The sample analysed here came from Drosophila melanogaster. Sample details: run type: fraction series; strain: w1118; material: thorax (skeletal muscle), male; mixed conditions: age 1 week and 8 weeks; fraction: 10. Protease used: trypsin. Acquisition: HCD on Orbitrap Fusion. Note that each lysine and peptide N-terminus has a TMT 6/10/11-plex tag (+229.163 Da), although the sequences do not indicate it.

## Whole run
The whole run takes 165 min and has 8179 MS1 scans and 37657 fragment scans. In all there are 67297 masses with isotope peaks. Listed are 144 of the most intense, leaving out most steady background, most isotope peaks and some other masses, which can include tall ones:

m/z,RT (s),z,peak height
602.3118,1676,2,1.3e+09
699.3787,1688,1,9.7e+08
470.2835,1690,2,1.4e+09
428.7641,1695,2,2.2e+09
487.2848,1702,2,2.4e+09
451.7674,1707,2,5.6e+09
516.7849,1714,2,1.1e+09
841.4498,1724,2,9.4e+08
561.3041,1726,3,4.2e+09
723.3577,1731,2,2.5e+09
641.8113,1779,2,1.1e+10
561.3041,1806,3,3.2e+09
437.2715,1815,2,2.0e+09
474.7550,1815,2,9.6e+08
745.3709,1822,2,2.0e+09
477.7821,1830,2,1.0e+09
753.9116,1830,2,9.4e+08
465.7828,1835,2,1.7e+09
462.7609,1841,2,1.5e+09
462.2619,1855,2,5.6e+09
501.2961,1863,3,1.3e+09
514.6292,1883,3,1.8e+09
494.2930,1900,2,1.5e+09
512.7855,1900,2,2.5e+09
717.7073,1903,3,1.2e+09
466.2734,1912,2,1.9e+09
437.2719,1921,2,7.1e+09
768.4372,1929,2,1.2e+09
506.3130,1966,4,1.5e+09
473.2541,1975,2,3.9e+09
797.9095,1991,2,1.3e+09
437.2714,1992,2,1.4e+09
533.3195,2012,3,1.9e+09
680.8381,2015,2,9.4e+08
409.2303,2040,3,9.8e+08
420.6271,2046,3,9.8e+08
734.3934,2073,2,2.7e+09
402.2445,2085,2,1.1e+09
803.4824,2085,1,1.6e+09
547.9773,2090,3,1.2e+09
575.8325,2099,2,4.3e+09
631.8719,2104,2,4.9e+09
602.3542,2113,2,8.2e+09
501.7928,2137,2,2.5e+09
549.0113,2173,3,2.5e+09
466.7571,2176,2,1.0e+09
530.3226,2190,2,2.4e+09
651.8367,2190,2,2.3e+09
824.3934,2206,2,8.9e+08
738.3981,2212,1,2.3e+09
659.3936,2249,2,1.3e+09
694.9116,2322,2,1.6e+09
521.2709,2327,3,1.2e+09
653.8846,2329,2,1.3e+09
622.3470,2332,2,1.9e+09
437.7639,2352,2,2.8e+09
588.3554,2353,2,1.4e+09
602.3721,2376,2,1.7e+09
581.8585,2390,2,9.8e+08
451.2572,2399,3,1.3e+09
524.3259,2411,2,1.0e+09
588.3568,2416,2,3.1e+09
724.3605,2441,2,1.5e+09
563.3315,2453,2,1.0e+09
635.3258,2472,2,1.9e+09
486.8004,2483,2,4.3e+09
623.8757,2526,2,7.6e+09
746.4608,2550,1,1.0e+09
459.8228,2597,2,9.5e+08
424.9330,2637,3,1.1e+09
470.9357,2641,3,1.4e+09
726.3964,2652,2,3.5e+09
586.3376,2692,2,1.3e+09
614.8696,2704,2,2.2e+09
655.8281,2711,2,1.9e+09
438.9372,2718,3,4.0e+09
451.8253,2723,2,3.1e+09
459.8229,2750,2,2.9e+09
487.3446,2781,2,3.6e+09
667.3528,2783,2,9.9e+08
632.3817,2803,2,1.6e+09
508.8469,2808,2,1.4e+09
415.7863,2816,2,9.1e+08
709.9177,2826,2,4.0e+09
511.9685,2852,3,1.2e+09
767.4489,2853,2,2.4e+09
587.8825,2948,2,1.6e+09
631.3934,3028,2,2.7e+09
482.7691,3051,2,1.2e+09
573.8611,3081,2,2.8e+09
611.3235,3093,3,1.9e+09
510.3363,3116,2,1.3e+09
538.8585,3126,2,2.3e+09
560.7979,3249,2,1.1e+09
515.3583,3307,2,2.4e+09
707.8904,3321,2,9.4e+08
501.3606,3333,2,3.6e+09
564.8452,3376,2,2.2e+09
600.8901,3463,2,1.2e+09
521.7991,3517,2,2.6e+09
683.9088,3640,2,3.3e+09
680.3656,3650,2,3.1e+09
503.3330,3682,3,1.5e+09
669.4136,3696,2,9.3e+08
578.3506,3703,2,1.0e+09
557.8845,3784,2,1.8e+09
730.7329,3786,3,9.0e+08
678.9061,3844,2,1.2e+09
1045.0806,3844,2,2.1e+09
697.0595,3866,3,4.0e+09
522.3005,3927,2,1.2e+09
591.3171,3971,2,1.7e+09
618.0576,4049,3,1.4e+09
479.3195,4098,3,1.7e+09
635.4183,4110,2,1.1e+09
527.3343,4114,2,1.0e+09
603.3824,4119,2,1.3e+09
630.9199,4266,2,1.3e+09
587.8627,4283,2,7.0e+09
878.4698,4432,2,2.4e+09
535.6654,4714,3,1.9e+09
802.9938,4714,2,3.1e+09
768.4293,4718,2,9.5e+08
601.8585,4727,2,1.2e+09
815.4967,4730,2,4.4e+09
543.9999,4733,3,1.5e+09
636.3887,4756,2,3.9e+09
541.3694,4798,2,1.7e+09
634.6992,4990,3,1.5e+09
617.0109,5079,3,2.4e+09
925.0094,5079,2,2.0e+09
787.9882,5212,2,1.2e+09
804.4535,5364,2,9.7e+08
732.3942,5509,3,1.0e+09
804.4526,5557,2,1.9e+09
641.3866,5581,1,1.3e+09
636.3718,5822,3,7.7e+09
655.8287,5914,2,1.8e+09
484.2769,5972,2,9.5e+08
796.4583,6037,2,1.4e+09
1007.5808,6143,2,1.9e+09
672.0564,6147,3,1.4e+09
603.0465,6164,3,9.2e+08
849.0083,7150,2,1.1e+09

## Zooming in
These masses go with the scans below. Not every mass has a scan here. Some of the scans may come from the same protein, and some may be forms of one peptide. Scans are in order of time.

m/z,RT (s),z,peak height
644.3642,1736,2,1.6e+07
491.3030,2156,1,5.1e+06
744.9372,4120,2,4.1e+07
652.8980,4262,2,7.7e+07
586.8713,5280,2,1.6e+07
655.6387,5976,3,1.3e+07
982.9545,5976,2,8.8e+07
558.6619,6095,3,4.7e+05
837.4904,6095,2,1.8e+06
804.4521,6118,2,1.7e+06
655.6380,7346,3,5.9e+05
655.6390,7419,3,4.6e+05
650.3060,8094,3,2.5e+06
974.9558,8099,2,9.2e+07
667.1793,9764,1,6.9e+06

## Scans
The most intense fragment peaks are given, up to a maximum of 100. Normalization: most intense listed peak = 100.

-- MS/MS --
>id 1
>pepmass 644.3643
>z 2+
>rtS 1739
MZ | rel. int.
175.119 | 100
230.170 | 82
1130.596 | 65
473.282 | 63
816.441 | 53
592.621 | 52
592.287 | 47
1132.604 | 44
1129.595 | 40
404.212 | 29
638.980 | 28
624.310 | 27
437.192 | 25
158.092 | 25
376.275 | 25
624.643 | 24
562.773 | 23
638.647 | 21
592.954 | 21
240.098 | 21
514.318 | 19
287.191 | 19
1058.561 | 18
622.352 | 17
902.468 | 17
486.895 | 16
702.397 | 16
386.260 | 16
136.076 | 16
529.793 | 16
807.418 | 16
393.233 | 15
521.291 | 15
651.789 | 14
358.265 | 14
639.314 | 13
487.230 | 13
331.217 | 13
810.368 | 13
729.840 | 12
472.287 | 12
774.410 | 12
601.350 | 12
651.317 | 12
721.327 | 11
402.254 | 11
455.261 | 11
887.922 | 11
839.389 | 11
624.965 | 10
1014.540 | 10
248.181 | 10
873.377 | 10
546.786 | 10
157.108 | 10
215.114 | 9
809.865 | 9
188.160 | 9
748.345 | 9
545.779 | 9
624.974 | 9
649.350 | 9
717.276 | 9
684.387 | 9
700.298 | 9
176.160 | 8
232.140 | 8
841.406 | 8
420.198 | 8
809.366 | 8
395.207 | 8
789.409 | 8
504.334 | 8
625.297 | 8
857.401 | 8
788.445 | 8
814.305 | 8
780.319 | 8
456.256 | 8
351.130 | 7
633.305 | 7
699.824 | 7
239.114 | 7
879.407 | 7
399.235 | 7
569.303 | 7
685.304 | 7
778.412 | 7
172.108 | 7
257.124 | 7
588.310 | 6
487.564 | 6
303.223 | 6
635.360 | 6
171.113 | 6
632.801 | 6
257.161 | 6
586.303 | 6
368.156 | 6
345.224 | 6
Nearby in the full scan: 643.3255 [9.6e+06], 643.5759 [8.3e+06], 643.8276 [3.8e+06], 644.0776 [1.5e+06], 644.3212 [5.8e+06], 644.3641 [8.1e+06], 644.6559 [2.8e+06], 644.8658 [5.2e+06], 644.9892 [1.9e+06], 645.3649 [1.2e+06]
Ranked matches:
1. GVQSTNPTVR: 99%
From: Protein mini spindles (msps, Q9VEZ3)
Fragment annotation: 175.119 -> y1 | 472.287 -> y4 | 774.410 -> y7 | 902.468 -> y8 | 287.191 -> b1 | 386.260 -> b2 | 514.318 -> b3 | 601.350 -> b4 | 702.397 -> b5 | 816.441 -> b6 | 1014.540 -> b8 | 157.108 -> y1-H2O | 158.092 -> y1-NH3 | 257.161 -> y2-NH3 | 455.261 -> y4-NH3 | 569.303 -> y5-NH3 | 684.387 -> b5-H2O | 358.265 -> a2 | 788.445 -> a6 | 635.360 -> prec-H2O(2+) | 230.170 -> tag ion

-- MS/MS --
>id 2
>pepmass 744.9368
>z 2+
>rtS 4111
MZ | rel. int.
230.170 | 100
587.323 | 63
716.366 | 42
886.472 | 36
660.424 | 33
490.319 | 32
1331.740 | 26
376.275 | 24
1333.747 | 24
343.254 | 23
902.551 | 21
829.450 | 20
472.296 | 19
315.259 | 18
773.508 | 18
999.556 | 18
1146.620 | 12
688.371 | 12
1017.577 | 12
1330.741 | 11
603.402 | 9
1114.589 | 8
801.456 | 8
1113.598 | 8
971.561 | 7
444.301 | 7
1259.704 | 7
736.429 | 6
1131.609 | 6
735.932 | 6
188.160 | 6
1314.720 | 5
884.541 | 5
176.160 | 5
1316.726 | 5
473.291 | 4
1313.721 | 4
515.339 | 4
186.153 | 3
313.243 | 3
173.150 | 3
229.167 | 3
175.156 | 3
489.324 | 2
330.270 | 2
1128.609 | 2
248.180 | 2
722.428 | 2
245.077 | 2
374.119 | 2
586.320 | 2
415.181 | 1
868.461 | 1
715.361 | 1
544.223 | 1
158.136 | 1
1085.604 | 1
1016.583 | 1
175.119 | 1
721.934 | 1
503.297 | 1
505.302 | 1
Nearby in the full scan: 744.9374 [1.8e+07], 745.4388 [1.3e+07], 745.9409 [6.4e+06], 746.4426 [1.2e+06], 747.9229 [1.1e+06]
Ranked matches:
1. LEDELGINK: 99%
From: Isoform Embryonic of Tropomyosin-2 (Tm2, P09491-2)
Fragment annotation: 376.275 -> y1 | 490.319 -> y2 | 603.402 -> y3 | 660.424 -> y4 | 773.508 -> y5 | 902.551 -> y6 | 1017.577 -> y7 | 1146.620 -> y8 | 343.254 -> b1 | 472.296 -> b2 | 587.323 -> b3 | 716.366 -> b4 | 829.450 -> b5 | 886.472 -> b6 | 999.556 -> b7 | 1113.598 -> b8 | 473.291 -> y2-NH3 | 884.541 -> y6-H2O | 1128.609 -> y8-H2O | 868.461 -> b6-H2O | 315.259 -> a1 | 444.301 -> a2 | 688.371 -> a4 | 801.456 -> a5 | 971.561 -> a7 | 1085.604 -> a8 | 735.932 -> prec-H2O(2+) | 736.429 -> prec-NH3(2+) | 245.077 -> ED internal | 374.119 -> EDE internal | 415.181 -> DELG internal | 230.170 -> tag ion

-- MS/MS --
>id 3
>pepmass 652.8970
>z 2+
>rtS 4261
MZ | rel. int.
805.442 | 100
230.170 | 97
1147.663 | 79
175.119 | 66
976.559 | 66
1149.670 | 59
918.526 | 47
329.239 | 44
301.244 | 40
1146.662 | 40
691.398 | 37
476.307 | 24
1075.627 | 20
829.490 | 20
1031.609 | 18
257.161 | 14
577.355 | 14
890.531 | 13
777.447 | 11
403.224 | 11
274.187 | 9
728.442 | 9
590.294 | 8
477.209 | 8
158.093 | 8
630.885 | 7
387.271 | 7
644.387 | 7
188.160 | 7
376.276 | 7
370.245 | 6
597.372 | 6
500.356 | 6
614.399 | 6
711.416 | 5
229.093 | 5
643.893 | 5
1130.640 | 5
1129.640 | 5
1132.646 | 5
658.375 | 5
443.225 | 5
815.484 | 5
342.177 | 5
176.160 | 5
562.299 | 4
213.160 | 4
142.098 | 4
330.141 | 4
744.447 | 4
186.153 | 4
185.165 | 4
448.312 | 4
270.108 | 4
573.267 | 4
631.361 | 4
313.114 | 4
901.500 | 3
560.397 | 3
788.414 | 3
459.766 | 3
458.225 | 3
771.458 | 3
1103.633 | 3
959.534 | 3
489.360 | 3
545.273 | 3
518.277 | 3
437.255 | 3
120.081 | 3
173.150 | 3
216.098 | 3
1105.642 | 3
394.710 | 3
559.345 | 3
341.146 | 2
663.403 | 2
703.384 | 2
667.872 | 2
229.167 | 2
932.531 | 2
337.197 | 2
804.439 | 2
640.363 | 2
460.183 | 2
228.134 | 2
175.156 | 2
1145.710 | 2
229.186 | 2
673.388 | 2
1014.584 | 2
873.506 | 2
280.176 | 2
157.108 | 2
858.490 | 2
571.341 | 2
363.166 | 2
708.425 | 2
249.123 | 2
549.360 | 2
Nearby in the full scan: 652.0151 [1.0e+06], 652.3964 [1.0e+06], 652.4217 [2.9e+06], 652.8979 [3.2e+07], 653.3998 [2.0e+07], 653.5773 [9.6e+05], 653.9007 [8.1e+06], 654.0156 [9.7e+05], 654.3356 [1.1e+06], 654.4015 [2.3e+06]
Ranked matches:
1. VFTNNIIVR: 99%
From: GH09980p (pot, Q9VYS2)
Fragment annotation: 175.119 -> y1 | 274.187 -> y2 | 387.271 -> y3 | 500.356 -> y4 | 614.399 -> y5 | 728.442 -> y6 | 829.490 -> y7 | 976.559 -> y8 | 329.239 -> b1 | 476.307 -> b2 | 577.355 -> b3 | 691.398 -> b4 | 805.442 -> b5 | 918.526 -> b6 | 1031.609 -> b7 | 157.108 -> y1-H2O | 158.093 -> y1-NH3 | 257.161 -> y2-NH3 | 370.245 -> y3-NH3 | 597.372 -> y5-NH3 | 711.416 -> y6-NH3 | 959.534 -> y8-NH3 | 559.345 -> b3-H2O | 673.388 -> b4-H2O | 788.414 -> b5-NH3 | 901.500 -> b6-NH3 | 1014.584 -> b7-NH3 | 301.244 -> a1 | 448.312 -> a2 | 549.360 -> a3 | 663.403 -> a4 | 777.447 -> a5 | 890.531 -> a6 | 643.893 -> prec-H2O(2+) | 644.387 -> prec-NH3(2+) | 185.165 -> IV-CO internal | 213.160 -> IV internal | 216.098 -> TN internal | 228.134 -> NI internal | 229.093 -> NN internal | 249.123 -> FT internal | 330.141 -> TNN internal | 342.177 -> NNI internal | 363.166 -> FTN internal | 443.225 -> TNNI internal | 477.209 -> FTNN internal | 120.081 -> F immonium | 230.170 -> tag ion

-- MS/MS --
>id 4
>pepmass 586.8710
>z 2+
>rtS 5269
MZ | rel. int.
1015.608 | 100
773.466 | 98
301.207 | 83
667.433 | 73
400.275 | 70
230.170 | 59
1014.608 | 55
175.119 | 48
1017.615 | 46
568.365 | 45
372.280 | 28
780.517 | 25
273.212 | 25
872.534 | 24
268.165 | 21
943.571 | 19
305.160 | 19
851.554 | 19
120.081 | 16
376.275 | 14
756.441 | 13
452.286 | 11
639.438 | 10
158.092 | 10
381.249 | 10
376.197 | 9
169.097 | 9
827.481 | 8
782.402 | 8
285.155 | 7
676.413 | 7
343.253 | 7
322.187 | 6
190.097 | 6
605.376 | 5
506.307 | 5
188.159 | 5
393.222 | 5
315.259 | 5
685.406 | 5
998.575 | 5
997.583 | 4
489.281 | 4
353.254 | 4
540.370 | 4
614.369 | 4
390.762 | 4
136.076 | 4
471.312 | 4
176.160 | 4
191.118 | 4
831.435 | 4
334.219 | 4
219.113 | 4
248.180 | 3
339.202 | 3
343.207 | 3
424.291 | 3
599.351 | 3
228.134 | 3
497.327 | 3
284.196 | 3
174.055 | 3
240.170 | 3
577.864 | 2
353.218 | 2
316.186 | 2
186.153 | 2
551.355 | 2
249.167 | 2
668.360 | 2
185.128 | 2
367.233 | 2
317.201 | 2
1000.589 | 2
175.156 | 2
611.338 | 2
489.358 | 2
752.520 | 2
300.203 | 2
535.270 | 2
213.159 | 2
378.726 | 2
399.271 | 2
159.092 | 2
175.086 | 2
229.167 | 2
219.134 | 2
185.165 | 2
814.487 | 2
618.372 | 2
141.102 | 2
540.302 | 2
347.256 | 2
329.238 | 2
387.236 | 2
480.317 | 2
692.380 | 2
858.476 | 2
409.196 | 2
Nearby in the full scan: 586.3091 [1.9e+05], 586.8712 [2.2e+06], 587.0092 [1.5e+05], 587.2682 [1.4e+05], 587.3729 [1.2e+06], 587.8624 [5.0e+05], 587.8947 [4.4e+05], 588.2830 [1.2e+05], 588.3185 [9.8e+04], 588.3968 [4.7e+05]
Ranked matches:
1. AVPAVLAFR: 99%
From: EG:132E8.3 protein (Dmel\CG3719, O76877)
Fragment annotation: 175.119 -> y1 | 322.187 -> y2 | 393.222 -> y3 | 506.307 -> y4 | 605.376 -> y5 | 676.413 -> y6 | 773.466 -> y7 | 387.236 -> y7(2+) | 872.534 -> y8 | 301.207 -> b1 | 400.275 -> b2 | 497.327 -> b3 | 568.365 -> b4 | 667.433 -> b5 | 780.517 -> b6 | 851.554 -> b7 | 158.092 -> y1-NH3 | 305.160 -> y2-NH3 | 376.197 -> y3-NH3 | 489.281 -> y4-NH3 | 756.441 -> y7-NH3 | 378.726 -> y7-NH3(2+) | 273.212 -> a1 | 372.280 -> a2 | 540.370 -> a4 | 639.438 -> a5 | 752.520 -> a6 | 577.864 -> prec-H2O(2+) | 141.102 -> PA-CO internal | 169.097 -> PA internal | 185.128 -> LA internal | 185.165 -> VL-CO internal | 191.118 -> AF-CO internal | 213.159 -> VL internal | 219.113 -> AF internal | 268.165 -> VPA internal | 284.196 -> AVL internal | 367.233 -> VPAV internal | 381.249 -> PAVL internal | 452.286 -> PAVLA internal | 599.351 -> PAVLAF internal | 120.081 -> F immonium | 230.170 -> tag ion

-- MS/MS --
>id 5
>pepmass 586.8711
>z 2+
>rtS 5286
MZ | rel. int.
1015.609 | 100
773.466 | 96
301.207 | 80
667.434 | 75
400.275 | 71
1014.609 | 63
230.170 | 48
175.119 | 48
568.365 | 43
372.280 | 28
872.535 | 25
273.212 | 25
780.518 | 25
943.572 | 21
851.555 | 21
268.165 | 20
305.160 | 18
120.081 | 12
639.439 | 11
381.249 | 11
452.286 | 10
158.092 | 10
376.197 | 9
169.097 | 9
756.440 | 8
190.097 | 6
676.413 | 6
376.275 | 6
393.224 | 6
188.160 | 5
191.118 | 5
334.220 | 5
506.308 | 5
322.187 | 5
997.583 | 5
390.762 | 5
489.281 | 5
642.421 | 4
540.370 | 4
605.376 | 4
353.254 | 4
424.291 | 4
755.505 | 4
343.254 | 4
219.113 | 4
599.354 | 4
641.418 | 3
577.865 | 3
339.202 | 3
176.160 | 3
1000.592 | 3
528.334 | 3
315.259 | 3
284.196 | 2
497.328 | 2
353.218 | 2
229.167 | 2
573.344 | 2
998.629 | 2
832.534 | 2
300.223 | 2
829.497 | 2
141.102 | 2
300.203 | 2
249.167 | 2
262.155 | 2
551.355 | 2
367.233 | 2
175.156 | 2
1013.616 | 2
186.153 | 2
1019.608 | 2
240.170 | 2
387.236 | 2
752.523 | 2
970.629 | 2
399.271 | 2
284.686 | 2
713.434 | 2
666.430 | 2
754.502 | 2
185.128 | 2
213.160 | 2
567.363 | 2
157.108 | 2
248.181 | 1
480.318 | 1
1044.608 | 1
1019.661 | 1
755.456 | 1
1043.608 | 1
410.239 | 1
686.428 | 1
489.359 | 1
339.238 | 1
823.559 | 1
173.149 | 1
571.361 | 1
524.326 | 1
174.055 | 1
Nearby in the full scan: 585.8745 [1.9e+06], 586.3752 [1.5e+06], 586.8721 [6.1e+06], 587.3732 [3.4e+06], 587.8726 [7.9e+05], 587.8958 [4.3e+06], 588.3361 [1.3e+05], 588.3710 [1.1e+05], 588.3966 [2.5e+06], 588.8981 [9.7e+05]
The same precursor as scan 4 and at about the same time. The peaks in common include scan 4's y2, y3, y4, y5, y6, y7, y7(2+) and y8.
Ranked matches:
1. AVPAVLAFR: 99%
From: EG:132E8.3 protein (Dmel\CG3719, O76877)
Fragment annotation: 175.119 -> y1 | 322.187 -> y2 | 393.224 -> y3 | 506.308 -> y4 | 605.376 -> y5 | 676.413 -> y6 | 773.466 -> y7 | 387.236 -> y7(2+) | 872.535 -> y8 | 301.207 -> b1 | 400.275 -> b2 | 497.328 -> b3 | 568.365 -> b4 | 667.434 -> b5 | 780.518 -> b6 | 851.555 -> b7 | 998.629 -> b8 | 157.108 -> y1-H2O | 158.092 -> y1-NH3 | 305.160 -> y2-NH3 | 376.197 -> y3-NH3 | 489.281 -> y4-NH3 | 756.440 -> y7-NH3 | 273.212 -> a1 | 372.280 -> a2 | 540.370 -> a4 | 639.439 -> a5 | 752.523 -> a6 | 823.559 -> a7 | 970.629 -> a8 | 577.865 -> prec-H2O(2+) | 141.102 -> PA-CO internal | 169.097 -> PA internal | 185.128 -> LA internal | 191.118 -> AF-CO internal | 213.160 -> VL internal | 219.113 -> AF internal | 268.165 -> VPA internal | 284.196 -> AVL internal | 367.233 -> VPAV internal | 381.249 -> PAVL internal | 452.286 -> PAVLA internal | 599.354 -> PAVLAF internal | 120.081 -> F immonium | 230.170 -> tag ion

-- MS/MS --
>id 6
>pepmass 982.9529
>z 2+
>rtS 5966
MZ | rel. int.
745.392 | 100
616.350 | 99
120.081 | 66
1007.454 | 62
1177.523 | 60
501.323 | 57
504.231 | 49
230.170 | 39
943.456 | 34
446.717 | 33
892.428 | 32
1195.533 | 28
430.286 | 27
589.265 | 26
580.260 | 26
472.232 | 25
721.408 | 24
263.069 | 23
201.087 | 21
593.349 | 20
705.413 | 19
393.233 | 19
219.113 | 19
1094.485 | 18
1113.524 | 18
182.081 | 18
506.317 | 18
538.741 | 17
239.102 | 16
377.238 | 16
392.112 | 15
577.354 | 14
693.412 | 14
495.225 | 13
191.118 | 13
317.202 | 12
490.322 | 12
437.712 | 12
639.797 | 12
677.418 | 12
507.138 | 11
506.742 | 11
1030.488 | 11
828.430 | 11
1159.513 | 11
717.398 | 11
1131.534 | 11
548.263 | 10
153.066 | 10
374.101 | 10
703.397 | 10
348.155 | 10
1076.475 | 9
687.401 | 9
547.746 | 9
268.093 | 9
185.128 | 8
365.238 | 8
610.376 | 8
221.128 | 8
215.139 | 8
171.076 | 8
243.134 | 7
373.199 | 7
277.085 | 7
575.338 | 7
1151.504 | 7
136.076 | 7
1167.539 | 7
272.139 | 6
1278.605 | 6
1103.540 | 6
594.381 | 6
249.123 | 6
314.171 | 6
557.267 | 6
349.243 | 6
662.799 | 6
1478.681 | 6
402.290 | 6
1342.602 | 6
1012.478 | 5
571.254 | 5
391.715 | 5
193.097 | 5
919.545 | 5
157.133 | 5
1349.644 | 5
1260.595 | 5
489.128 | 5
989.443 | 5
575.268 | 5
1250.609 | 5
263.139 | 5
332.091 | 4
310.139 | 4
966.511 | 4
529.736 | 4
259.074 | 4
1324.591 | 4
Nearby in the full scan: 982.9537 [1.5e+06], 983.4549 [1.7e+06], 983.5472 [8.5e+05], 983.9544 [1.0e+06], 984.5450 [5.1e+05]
Ranked matches:
1. SLADEM(ox)DSTFAELAGY: 99%
From: Isoform Embryonic of Tropomyosin-2 (Tm2, P09491-2)
Fragment annotation: 182.081 -> y1 | 239.102 -> y2 | 310.139 -> y3 | 317.202 -> b1 | 430.286 -> b2 | 501.323 -> b3 | 616.350 -> b4 | 745.392 -> b5 | 892.428 -> b6 | 1007.454 -> b7 | 1094.485 -> b8 | 1195.533 -> b9 | 1342.602 -> b10 | 828.430 -> b6-CH4SO | 943.456 -> b7-CH4SO | 989.443 -> b7-H2O | 1030.488 -> b8-CH4SO | 1076.475 -> b8-H2O | 1131.534 -> b9-CH4SO | 1177.523 -> b9-H2O | 1278.605 -> b10-CH4SO | 1324.591 -> b10-H2O | 1349.644 -> b11-CH4SO | 1478.681 -> b12-CH4SO | 402.290 -> a2 | 717.398 -> a5 | 1167.539 -> a9 | 157.133 -> LA-CO internal | 185.128 -> LA internal | 191.118 -> FA-CO internal | 201.087 -> AE internal | 215.139 -> EL-CO internal | 219.113 -> FA internal | 221.128 -> TF-CO internal | 243.134 -> EL internal | 249.123 -> TF internal | 259.074 -> EM(ox)-H2O internal | 263.069 -> M(ox)D internal | 277.085 -> EM(ox) internal | 314.171 -> AEL internal | 348.155 -> FAE internal | 374.101 -> DEM(ox)-H2O internal | 392.112 -> DEM(ox) internal | 507.138 -> DEM(ox)D internal | 120.081 -> F immonium | 136.076 -> Y immonium | 230.170 -> tag ion

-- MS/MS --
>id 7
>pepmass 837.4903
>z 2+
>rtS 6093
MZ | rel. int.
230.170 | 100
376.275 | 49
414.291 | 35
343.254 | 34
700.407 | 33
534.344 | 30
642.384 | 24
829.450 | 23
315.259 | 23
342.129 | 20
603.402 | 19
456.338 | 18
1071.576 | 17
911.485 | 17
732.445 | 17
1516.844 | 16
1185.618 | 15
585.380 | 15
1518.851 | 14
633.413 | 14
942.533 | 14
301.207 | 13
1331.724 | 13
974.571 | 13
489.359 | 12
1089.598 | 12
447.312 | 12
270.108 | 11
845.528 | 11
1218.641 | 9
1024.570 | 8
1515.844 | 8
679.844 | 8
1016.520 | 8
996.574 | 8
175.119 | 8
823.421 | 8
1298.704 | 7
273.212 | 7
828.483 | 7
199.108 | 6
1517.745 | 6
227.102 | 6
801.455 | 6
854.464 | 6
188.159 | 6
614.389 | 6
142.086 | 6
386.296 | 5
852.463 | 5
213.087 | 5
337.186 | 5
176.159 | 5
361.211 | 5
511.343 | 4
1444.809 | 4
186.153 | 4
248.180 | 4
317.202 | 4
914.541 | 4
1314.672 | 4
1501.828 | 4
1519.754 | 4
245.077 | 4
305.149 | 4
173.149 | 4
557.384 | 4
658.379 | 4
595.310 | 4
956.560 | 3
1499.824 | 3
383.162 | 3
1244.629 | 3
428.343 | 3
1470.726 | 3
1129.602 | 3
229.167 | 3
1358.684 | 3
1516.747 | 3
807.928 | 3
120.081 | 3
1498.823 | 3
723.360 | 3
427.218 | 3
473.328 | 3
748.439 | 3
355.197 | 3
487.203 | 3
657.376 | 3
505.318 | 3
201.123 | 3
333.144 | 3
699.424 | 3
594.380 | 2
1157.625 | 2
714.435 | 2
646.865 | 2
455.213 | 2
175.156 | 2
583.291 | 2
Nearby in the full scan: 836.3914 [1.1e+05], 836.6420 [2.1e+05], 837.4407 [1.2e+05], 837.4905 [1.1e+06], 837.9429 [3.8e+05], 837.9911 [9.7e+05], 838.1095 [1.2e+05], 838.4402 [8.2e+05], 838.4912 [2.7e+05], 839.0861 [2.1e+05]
Ranked matches:
1. LLEDEIENLK: 99%
From: Pre-mRNA-splicing regulator female-lethal(2)D (fl(2)d, Q9Y091)
Fragment annotation: 376.275 -> y1 | 489.359 -> y2 | 603.402 -> y3 | 732.445 -> y4 | 845.528 -> y5 | 974.571 -> y6 | 1089.598 -> y7 | 1218.641 -> y8 | 1331.724 -> y9 | 343.254 -> b1 | 456.338 -> b2 | 585.380 -> b3 | 700.407 -> b4 | 829.450 -> b5 | 942.533 -> b6 | 1071.576 -> b7 | 1185.618 -> b8 | 1298.704 -> b9 | 714.435 -> y4-H2O | 956.560 -> y6-H2O | 315.259 -> a1 | 428.343 -> a2 | 557.384 -> a3 | 801.455 -> a5 | 914.541 -> a6 | 1157.625 -> a8 | 828.483 -> prec-H2O(2+) | 487.203 -> LEDE internal | 230.170 -> tag ion

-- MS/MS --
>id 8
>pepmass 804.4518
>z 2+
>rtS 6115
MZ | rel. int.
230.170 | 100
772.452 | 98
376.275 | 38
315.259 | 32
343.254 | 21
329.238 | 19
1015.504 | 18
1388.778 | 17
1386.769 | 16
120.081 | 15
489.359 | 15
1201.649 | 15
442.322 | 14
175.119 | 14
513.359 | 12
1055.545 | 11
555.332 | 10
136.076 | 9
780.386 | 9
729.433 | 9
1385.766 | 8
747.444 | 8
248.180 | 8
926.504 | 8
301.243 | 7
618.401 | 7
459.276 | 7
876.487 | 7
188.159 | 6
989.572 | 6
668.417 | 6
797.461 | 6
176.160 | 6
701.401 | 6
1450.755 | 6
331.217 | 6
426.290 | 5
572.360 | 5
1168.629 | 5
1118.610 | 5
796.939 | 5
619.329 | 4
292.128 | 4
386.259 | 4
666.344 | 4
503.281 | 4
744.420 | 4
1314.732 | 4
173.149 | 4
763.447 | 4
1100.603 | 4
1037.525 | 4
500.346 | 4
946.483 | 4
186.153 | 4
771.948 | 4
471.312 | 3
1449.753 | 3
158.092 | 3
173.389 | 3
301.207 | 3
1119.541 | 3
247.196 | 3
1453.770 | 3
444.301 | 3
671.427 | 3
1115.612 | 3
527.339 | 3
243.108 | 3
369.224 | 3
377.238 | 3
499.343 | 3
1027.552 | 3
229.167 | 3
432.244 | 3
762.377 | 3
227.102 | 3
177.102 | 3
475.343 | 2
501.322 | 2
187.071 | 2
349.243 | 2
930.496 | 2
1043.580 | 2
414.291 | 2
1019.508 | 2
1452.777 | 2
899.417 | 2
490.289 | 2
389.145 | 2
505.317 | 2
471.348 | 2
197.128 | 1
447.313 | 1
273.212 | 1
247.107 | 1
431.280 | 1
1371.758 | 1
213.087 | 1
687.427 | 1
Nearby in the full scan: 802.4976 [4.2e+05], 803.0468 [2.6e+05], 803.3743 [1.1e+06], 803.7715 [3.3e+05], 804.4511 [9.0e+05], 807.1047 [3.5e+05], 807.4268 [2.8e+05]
Ranked matches:
1. IM(ox)ELEEELK: 99%
From: Isoform Embryonic of Tropomyosin-2 (Tm2, P09491-2) (or a close relative)
Fragment annotation: 376.275 -> y1 | 489.359 -> y2 | 618.401 -> y3 | 747.444 -> y4 | 876.487 -> y5 | 989.572 -> y6 | 1118.610 -> y7 | 343.254 -> b1 | 490.289 -> b2 | 619.329 -> b3 | 1119.541 -> b7 | 471.348 -> y2-H2O | 729.433 -> y4-H2O | 1100.603 -> y7-H2O | 1201.649 -> y8-CH4SO | 426.290 -> b2-CH4SO | 555.332 -> b3-CH4SO | 668.417 -> b4-CH4SO | 797.461 -> b5-CH4SO | 926.504 -> b6-CH4SO | 1055.545 -> b7-CH4SO | 1168.629 -> b8-CH4SO | 315.259 -> a1 | 772.452 -> prec-CH4SO(2+) | 230.170 -> tag ion

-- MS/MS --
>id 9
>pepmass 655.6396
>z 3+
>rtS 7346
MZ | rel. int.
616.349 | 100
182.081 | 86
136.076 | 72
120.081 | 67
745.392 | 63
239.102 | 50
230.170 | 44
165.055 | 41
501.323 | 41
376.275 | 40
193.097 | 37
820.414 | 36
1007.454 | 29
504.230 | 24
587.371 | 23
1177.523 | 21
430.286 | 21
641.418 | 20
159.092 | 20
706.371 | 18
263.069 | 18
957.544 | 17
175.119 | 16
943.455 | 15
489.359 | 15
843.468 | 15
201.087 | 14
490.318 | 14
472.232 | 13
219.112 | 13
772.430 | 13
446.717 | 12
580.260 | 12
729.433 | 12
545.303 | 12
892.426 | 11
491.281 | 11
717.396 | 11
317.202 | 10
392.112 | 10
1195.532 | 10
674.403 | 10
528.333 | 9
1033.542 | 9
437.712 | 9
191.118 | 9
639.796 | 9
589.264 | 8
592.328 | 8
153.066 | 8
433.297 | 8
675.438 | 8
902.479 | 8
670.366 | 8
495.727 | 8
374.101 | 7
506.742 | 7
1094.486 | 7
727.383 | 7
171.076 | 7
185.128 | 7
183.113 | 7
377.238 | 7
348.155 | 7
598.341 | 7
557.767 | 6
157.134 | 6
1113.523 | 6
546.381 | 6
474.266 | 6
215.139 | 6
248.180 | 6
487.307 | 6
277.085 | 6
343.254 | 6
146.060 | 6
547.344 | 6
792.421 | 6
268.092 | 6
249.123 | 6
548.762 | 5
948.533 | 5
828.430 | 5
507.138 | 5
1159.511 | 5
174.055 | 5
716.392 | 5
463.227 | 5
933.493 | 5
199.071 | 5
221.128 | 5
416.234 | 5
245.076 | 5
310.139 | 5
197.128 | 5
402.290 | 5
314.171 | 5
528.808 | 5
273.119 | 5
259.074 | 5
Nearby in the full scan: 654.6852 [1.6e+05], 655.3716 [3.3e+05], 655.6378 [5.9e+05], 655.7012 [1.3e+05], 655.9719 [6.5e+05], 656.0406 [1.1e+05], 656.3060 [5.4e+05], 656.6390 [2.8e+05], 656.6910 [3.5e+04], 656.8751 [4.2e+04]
The same neutral mass as scan 6, in a different charge state, but 23 min later. The peaks in common include scan 6's b5, b6, b7, b8, b9, y1, y2 and y3.
Ranked matches:
1. SLADEM(ox)DSTFAELAGY: 99%
From: Isoform Embryonic of Tropomyosin-2 (Tm2, P09491-2)
Fragment annotation: 182.081 -> y1 | 239.102 -> y2 | 310.139 -> y3 | 317.202 -> b1 | 430.286 -> b2 | 501.323 -> b3 | 616.349 -> b4 | 745.392 -> b5 | 892.426 -> b6 | 1007.454 -> b7 | 1094.486 -> b8 | 1195.532 -> b9 | 598.341 -> b4-H2O | 727.383 -> b5-H2O | 828.430 -> b6-CH4SO | 943.455 -> b7-CH4SO | 1177.523 -> b9-H2O | 402.290 -> a2 | 717.396 -> a5 | 157.134 -> LA-CO internal | 185.128 -> LA internal | 191.118 -> FA-CO internal | 201.087 -> AE internal | 219.112 -> FA internal | 221.128 -> TF-CO internal | 245.076 -> DE internal | 249.123 -> TF internal | 259.074 -> EM(ox)-H2O internal | 263.069 -> M(ox)D internal | 277.085 -> EM(ox) internal | 314.171 -> AEL internal | 348.155 -> FAE internal | 374.101 -> DEM(ox)-H2O internal | 392.112 -> DEM(ox) internal | 507.138 -> DEM(ox)D internal | 120.081 -> F immonium | 136.076 -> Y immonium | 230.170 -> tag ion

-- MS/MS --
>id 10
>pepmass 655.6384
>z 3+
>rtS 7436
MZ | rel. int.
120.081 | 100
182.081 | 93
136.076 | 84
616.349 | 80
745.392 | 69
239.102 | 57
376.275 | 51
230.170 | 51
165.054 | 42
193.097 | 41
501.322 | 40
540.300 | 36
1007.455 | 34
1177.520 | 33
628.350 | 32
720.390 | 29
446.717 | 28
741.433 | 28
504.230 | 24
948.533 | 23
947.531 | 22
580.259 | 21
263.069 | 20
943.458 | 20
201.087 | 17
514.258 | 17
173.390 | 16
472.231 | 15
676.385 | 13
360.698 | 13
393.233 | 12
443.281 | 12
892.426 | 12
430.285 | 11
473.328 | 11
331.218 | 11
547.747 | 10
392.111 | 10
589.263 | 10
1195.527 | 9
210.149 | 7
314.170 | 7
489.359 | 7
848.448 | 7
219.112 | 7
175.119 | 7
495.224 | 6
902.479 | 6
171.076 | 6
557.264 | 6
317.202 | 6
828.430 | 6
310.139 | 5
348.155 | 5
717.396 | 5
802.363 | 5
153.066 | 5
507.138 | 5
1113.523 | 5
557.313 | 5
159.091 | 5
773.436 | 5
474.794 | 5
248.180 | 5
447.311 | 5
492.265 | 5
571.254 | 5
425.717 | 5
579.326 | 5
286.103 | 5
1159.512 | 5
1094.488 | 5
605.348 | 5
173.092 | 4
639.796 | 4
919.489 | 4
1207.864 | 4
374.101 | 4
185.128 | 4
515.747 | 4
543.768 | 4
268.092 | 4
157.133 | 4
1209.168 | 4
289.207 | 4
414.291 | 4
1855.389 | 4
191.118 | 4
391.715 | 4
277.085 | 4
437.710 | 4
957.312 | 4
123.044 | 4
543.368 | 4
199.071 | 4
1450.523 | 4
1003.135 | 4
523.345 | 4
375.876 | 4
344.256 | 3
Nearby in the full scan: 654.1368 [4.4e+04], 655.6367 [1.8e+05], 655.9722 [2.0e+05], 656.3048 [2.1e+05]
The same neutral mass as scan 6, in a different charge state, but 25 min later. Shared peaks include that scan's b5, b6, b7, b8, b9, y1, y2 and y3.
Ranked matches:
1. SLADEM(ox)DSTFAELAGY: 99%
From: Isoform Embryonic of Tropomyosin-2 (Tm2, P09491-2)
Fragment annotation: 182.081 -> y1 | 239.102 -> y2 | 310.139 -> y3 | 317.202 -> b1 | 430.285 -> b2 | 501.322 -> b3 | 616.349 -> b4 | 745.392 -> b5 | 892.426 -> b6 | 1007.455 -> b7 | 1094.488 -> b8 | 1195.527 -> b9 | 828.430 -> b6-CH4SO | 943.458 -> b7-CH4SO | 1177.520 -> b9-H2O | 289.207 -> a1 | 473.328 -> a3 | 717.396 -> a5 | 157.133 -> LA-CO internal | 173.092 -> AE-CO internal | 185.128 -> LA internal | 191.118 -> FA-CO internal | 201.087 -> AE internal | 219.112 -> FA internal | 263.069 -> M(ox)D internal | 277.085 -> EM(ox) internal | 314.170 -> AEL internal | 348.155 -> FAE internal | 374.101 -> DEM(ox)-H2O internal | 392.111 -> DEM(ox) internal | 507.138 -> DEM(ox)D internal | 120.081 -> F immonium | 136.076 -> Y immonium | 230.170 -> tag ion

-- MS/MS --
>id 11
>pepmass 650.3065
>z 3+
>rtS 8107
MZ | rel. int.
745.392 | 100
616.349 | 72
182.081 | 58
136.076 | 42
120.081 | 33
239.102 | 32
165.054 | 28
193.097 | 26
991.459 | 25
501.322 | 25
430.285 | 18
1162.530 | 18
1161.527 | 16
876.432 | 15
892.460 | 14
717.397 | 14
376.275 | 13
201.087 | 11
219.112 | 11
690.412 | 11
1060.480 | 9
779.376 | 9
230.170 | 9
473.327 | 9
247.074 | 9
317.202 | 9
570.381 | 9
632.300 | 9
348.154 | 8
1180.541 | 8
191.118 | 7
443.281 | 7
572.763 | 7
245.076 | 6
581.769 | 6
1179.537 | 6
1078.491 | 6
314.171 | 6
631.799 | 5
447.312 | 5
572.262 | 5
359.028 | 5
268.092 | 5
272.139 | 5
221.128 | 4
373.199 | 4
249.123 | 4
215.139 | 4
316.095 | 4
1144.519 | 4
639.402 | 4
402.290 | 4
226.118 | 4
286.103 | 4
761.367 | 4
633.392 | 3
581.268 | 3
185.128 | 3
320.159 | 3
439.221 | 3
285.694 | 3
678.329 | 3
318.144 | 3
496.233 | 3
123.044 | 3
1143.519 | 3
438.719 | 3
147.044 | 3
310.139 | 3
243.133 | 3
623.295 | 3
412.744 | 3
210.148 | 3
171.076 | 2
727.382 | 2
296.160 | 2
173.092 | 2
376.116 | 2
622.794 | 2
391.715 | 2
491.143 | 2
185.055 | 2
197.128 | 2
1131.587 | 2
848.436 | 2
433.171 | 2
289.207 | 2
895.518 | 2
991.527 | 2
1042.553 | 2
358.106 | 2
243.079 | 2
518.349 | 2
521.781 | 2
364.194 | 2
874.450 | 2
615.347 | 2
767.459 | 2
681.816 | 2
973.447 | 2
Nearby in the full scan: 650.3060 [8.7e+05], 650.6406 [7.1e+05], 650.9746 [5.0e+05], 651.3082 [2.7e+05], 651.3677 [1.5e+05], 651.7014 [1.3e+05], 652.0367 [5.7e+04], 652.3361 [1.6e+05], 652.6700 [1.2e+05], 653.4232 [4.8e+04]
Against scan 6, this peptide measures about 15.99 Da lighter. Shared peaks include that scan's b1, b2, b3, b4, b5, y1, y2 and y3. Moved by the same mass: scan 6's b6 to 876.432, b7 to 991.459, b8 to 1078.491, b9 to 1179.537.
Ranked matches:
1. SLADEMDSTFAELAGY: 99%
From: Isoform Embryonic of Tropomyosin-2 (Tm2, P09491-2)
Fragment annotation: 182.081 -> y1 | 239.102 -> y2 | 310.139 -> y3 | 317.202 -> b1 | 430.285 -> b2 | 501.322 -> b3 | 616.349 -> b4 | 745.392 -> b5 | 876.432 -> b6 | 991.459 -> b7 | 1078.491 -> b8 | 1179.537 -> b9 | 727.382 -> b5-H2O | 973.447 -> b7-H2O | 1060.480 -> b8-H2O | 1161.527 -> b9-H2O | 289.207 -> a1 | 402.290 -> a2 | 473.327 -> a3 | 717.397 -> a5 | 848.436 -> a6 | 173.092 -> AE-CO internal | 185.128 -> LA internal | 191.118 -> FA-CO internal | 201.087 -> AE internal | 215.139 -> EL-CO internal | 219.112 -> FA internal | 221.128 -> TF-CO internal | 243.133 -> EL internal | 245.076 -> DE internal | 247.074 -> MD internal | 249.123 -> TF internal | 296.160 -> AEL-H2O internal | 314.171 -> AEL internal | 320.159 -> TFA internal | 348.154 -> FAE internal | 358.106 -> DEM-H2O internal | 376.116 -> DEM internal | 491.143 -> DEMD internal | 120.081 -> F immonium | 136.076 -> Y immonium | 230.170 -> tag ion | 1162.530 -> b9-H2O 13C | 1180.541 -> b9 13C

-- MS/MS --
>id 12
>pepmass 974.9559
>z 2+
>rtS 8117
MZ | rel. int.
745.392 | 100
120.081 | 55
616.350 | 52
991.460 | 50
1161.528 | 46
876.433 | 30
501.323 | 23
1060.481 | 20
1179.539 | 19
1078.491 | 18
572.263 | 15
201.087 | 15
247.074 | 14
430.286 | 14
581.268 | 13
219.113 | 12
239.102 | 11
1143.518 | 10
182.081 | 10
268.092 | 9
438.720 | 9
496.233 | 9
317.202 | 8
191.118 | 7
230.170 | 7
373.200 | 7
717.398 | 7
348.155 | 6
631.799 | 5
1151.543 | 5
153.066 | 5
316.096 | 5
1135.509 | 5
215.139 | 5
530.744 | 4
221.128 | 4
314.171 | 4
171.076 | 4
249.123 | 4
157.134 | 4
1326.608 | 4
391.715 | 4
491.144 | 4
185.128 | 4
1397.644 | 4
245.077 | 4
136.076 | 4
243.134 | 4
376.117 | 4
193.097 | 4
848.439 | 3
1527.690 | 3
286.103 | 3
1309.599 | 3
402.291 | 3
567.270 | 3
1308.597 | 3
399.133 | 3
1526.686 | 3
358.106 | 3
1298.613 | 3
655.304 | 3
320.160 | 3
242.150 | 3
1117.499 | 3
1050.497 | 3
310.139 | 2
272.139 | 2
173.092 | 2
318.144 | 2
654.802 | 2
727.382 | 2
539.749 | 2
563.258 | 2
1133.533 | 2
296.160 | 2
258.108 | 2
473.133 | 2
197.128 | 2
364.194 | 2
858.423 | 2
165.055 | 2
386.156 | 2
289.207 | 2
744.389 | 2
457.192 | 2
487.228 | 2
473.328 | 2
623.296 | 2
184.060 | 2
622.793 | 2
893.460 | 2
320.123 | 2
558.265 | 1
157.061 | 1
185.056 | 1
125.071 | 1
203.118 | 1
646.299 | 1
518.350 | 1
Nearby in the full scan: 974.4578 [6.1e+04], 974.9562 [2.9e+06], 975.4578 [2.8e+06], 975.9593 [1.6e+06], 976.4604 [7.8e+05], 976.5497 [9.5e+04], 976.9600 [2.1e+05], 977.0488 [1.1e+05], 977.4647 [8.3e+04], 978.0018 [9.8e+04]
Same neutral mass as scan 11, in a different charge state and at about the same time. Recurring here: scan 11's b5, b6, b7, b8, b9, y1, y2 and y3.
Ranked matches:
1. SLADEMDSTFAELAGY: 99%
From: Isoform Embryonic of Tropomyosin-2 (Tm2, P09491-2)
Fragment annotation: 182.081 -> y1 | 239.102 -> y2 | 310.139 -> y3 | 317.202 -> b1 | 430.286 -> b2 | 501.323 -> b3 | 616.350 -> b4 | 745.392 -> b5 | 876.433 -> b6 | 991.460 -> b7 | 1078.491 -> b8 | 1179.539 -> b9 | 1326.608 -> b10 | 1397.644 -> b11 | 1526.686 -> b12 | 727.382 -> b5-H2O | 858.423 -> b6-H2O | 1060.481 -> b8-H2O | 1161.528 -> b9-H2O | 1308.597 -> b10-H2O | 289.207 -> a1 | 402.291 -> a2 | 473.328 -> a3 | 717.398 -> a5 | 848.439 -> a6 | 1050.497 -> a8 | 1151.543 -> a9 | 1298.613 -> a10 | 157.134 -> LA-CO internal | 173.092 -> AE-CO internal | 185.128 -> LA internal | 191.118 -> FA-CO internal | 201.087 -> AE internal | 215.139 -> EL-CO internal | 219.113 -> FA internal | 221.128 -> TF-CO internal | 242.150 -> LAG internal | 243.134 -> EL internal | 245.077 -> DE internal | 247.074 -> MD internal | 249.123 -> TF internal | 296.160 -> AEL-H2O internal | 314.171 -> AEL internal | 320.160 -> TFA internal | 348.155 -> FAE internal | 358.106 -> DEM-H2O internal | 376.117 -> DEM internal | 491.144 -> DEMD internal | 120.081 -> F immonium | 136.076 -> Y immonium | 230.170 -> tag ion | 1309.599 -> b10-H2O 13C | 1527.690 -> b12 13C

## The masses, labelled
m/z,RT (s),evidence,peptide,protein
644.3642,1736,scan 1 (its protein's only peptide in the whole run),GVQSTNPTVR,msps (rests on one peptide)
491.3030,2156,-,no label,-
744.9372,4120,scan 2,LEDELGINK,Tm2
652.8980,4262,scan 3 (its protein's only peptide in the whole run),VFTNNIIVR,pot (rests on one peptide)
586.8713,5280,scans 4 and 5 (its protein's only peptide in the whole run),AVPAVLAFR,EG:132E8.3 protein (O76877) (rests on one peptide)
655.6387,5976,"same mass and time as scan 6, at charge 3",SLADEM(ox)DSTFAELAGY,Tm2
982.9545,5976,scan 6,SLADEM(ox)DSTFAELAGY,Tm2
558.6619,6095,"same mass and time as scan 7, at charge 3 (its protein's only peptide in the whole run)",LLEDEIENLK,fl(2)d (rests on one peptide)
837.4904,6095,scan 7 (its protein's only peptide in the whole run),LLEDEIENLK,fl(2)d (rests on one peptide)
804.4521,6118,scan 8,IM(ox)ELEEELK,Tm2 (or a close relative)
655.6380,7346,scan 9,SLADEM(ox)DSTFAELAGY,Tm2
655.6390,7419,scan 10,SLADEM(ox)DSTFAELAGY,Tm2
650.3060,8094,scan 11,SLADEMDSTFAELAGY,Tm2
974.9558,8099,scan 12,SLADEMDSTFAELAGY,Tm2
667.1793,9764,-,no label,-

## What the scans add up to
- Scans 2, 6, 8, 9, 10, 11 and 12: 3 peptides of Isoform Embryonic of Tropomyosin-2 (Tm2, P09491-2). These scans cover residues 190-198, 256-264 and 269-284 of its 284 residues. 1 of the peptides could also come from a close relative.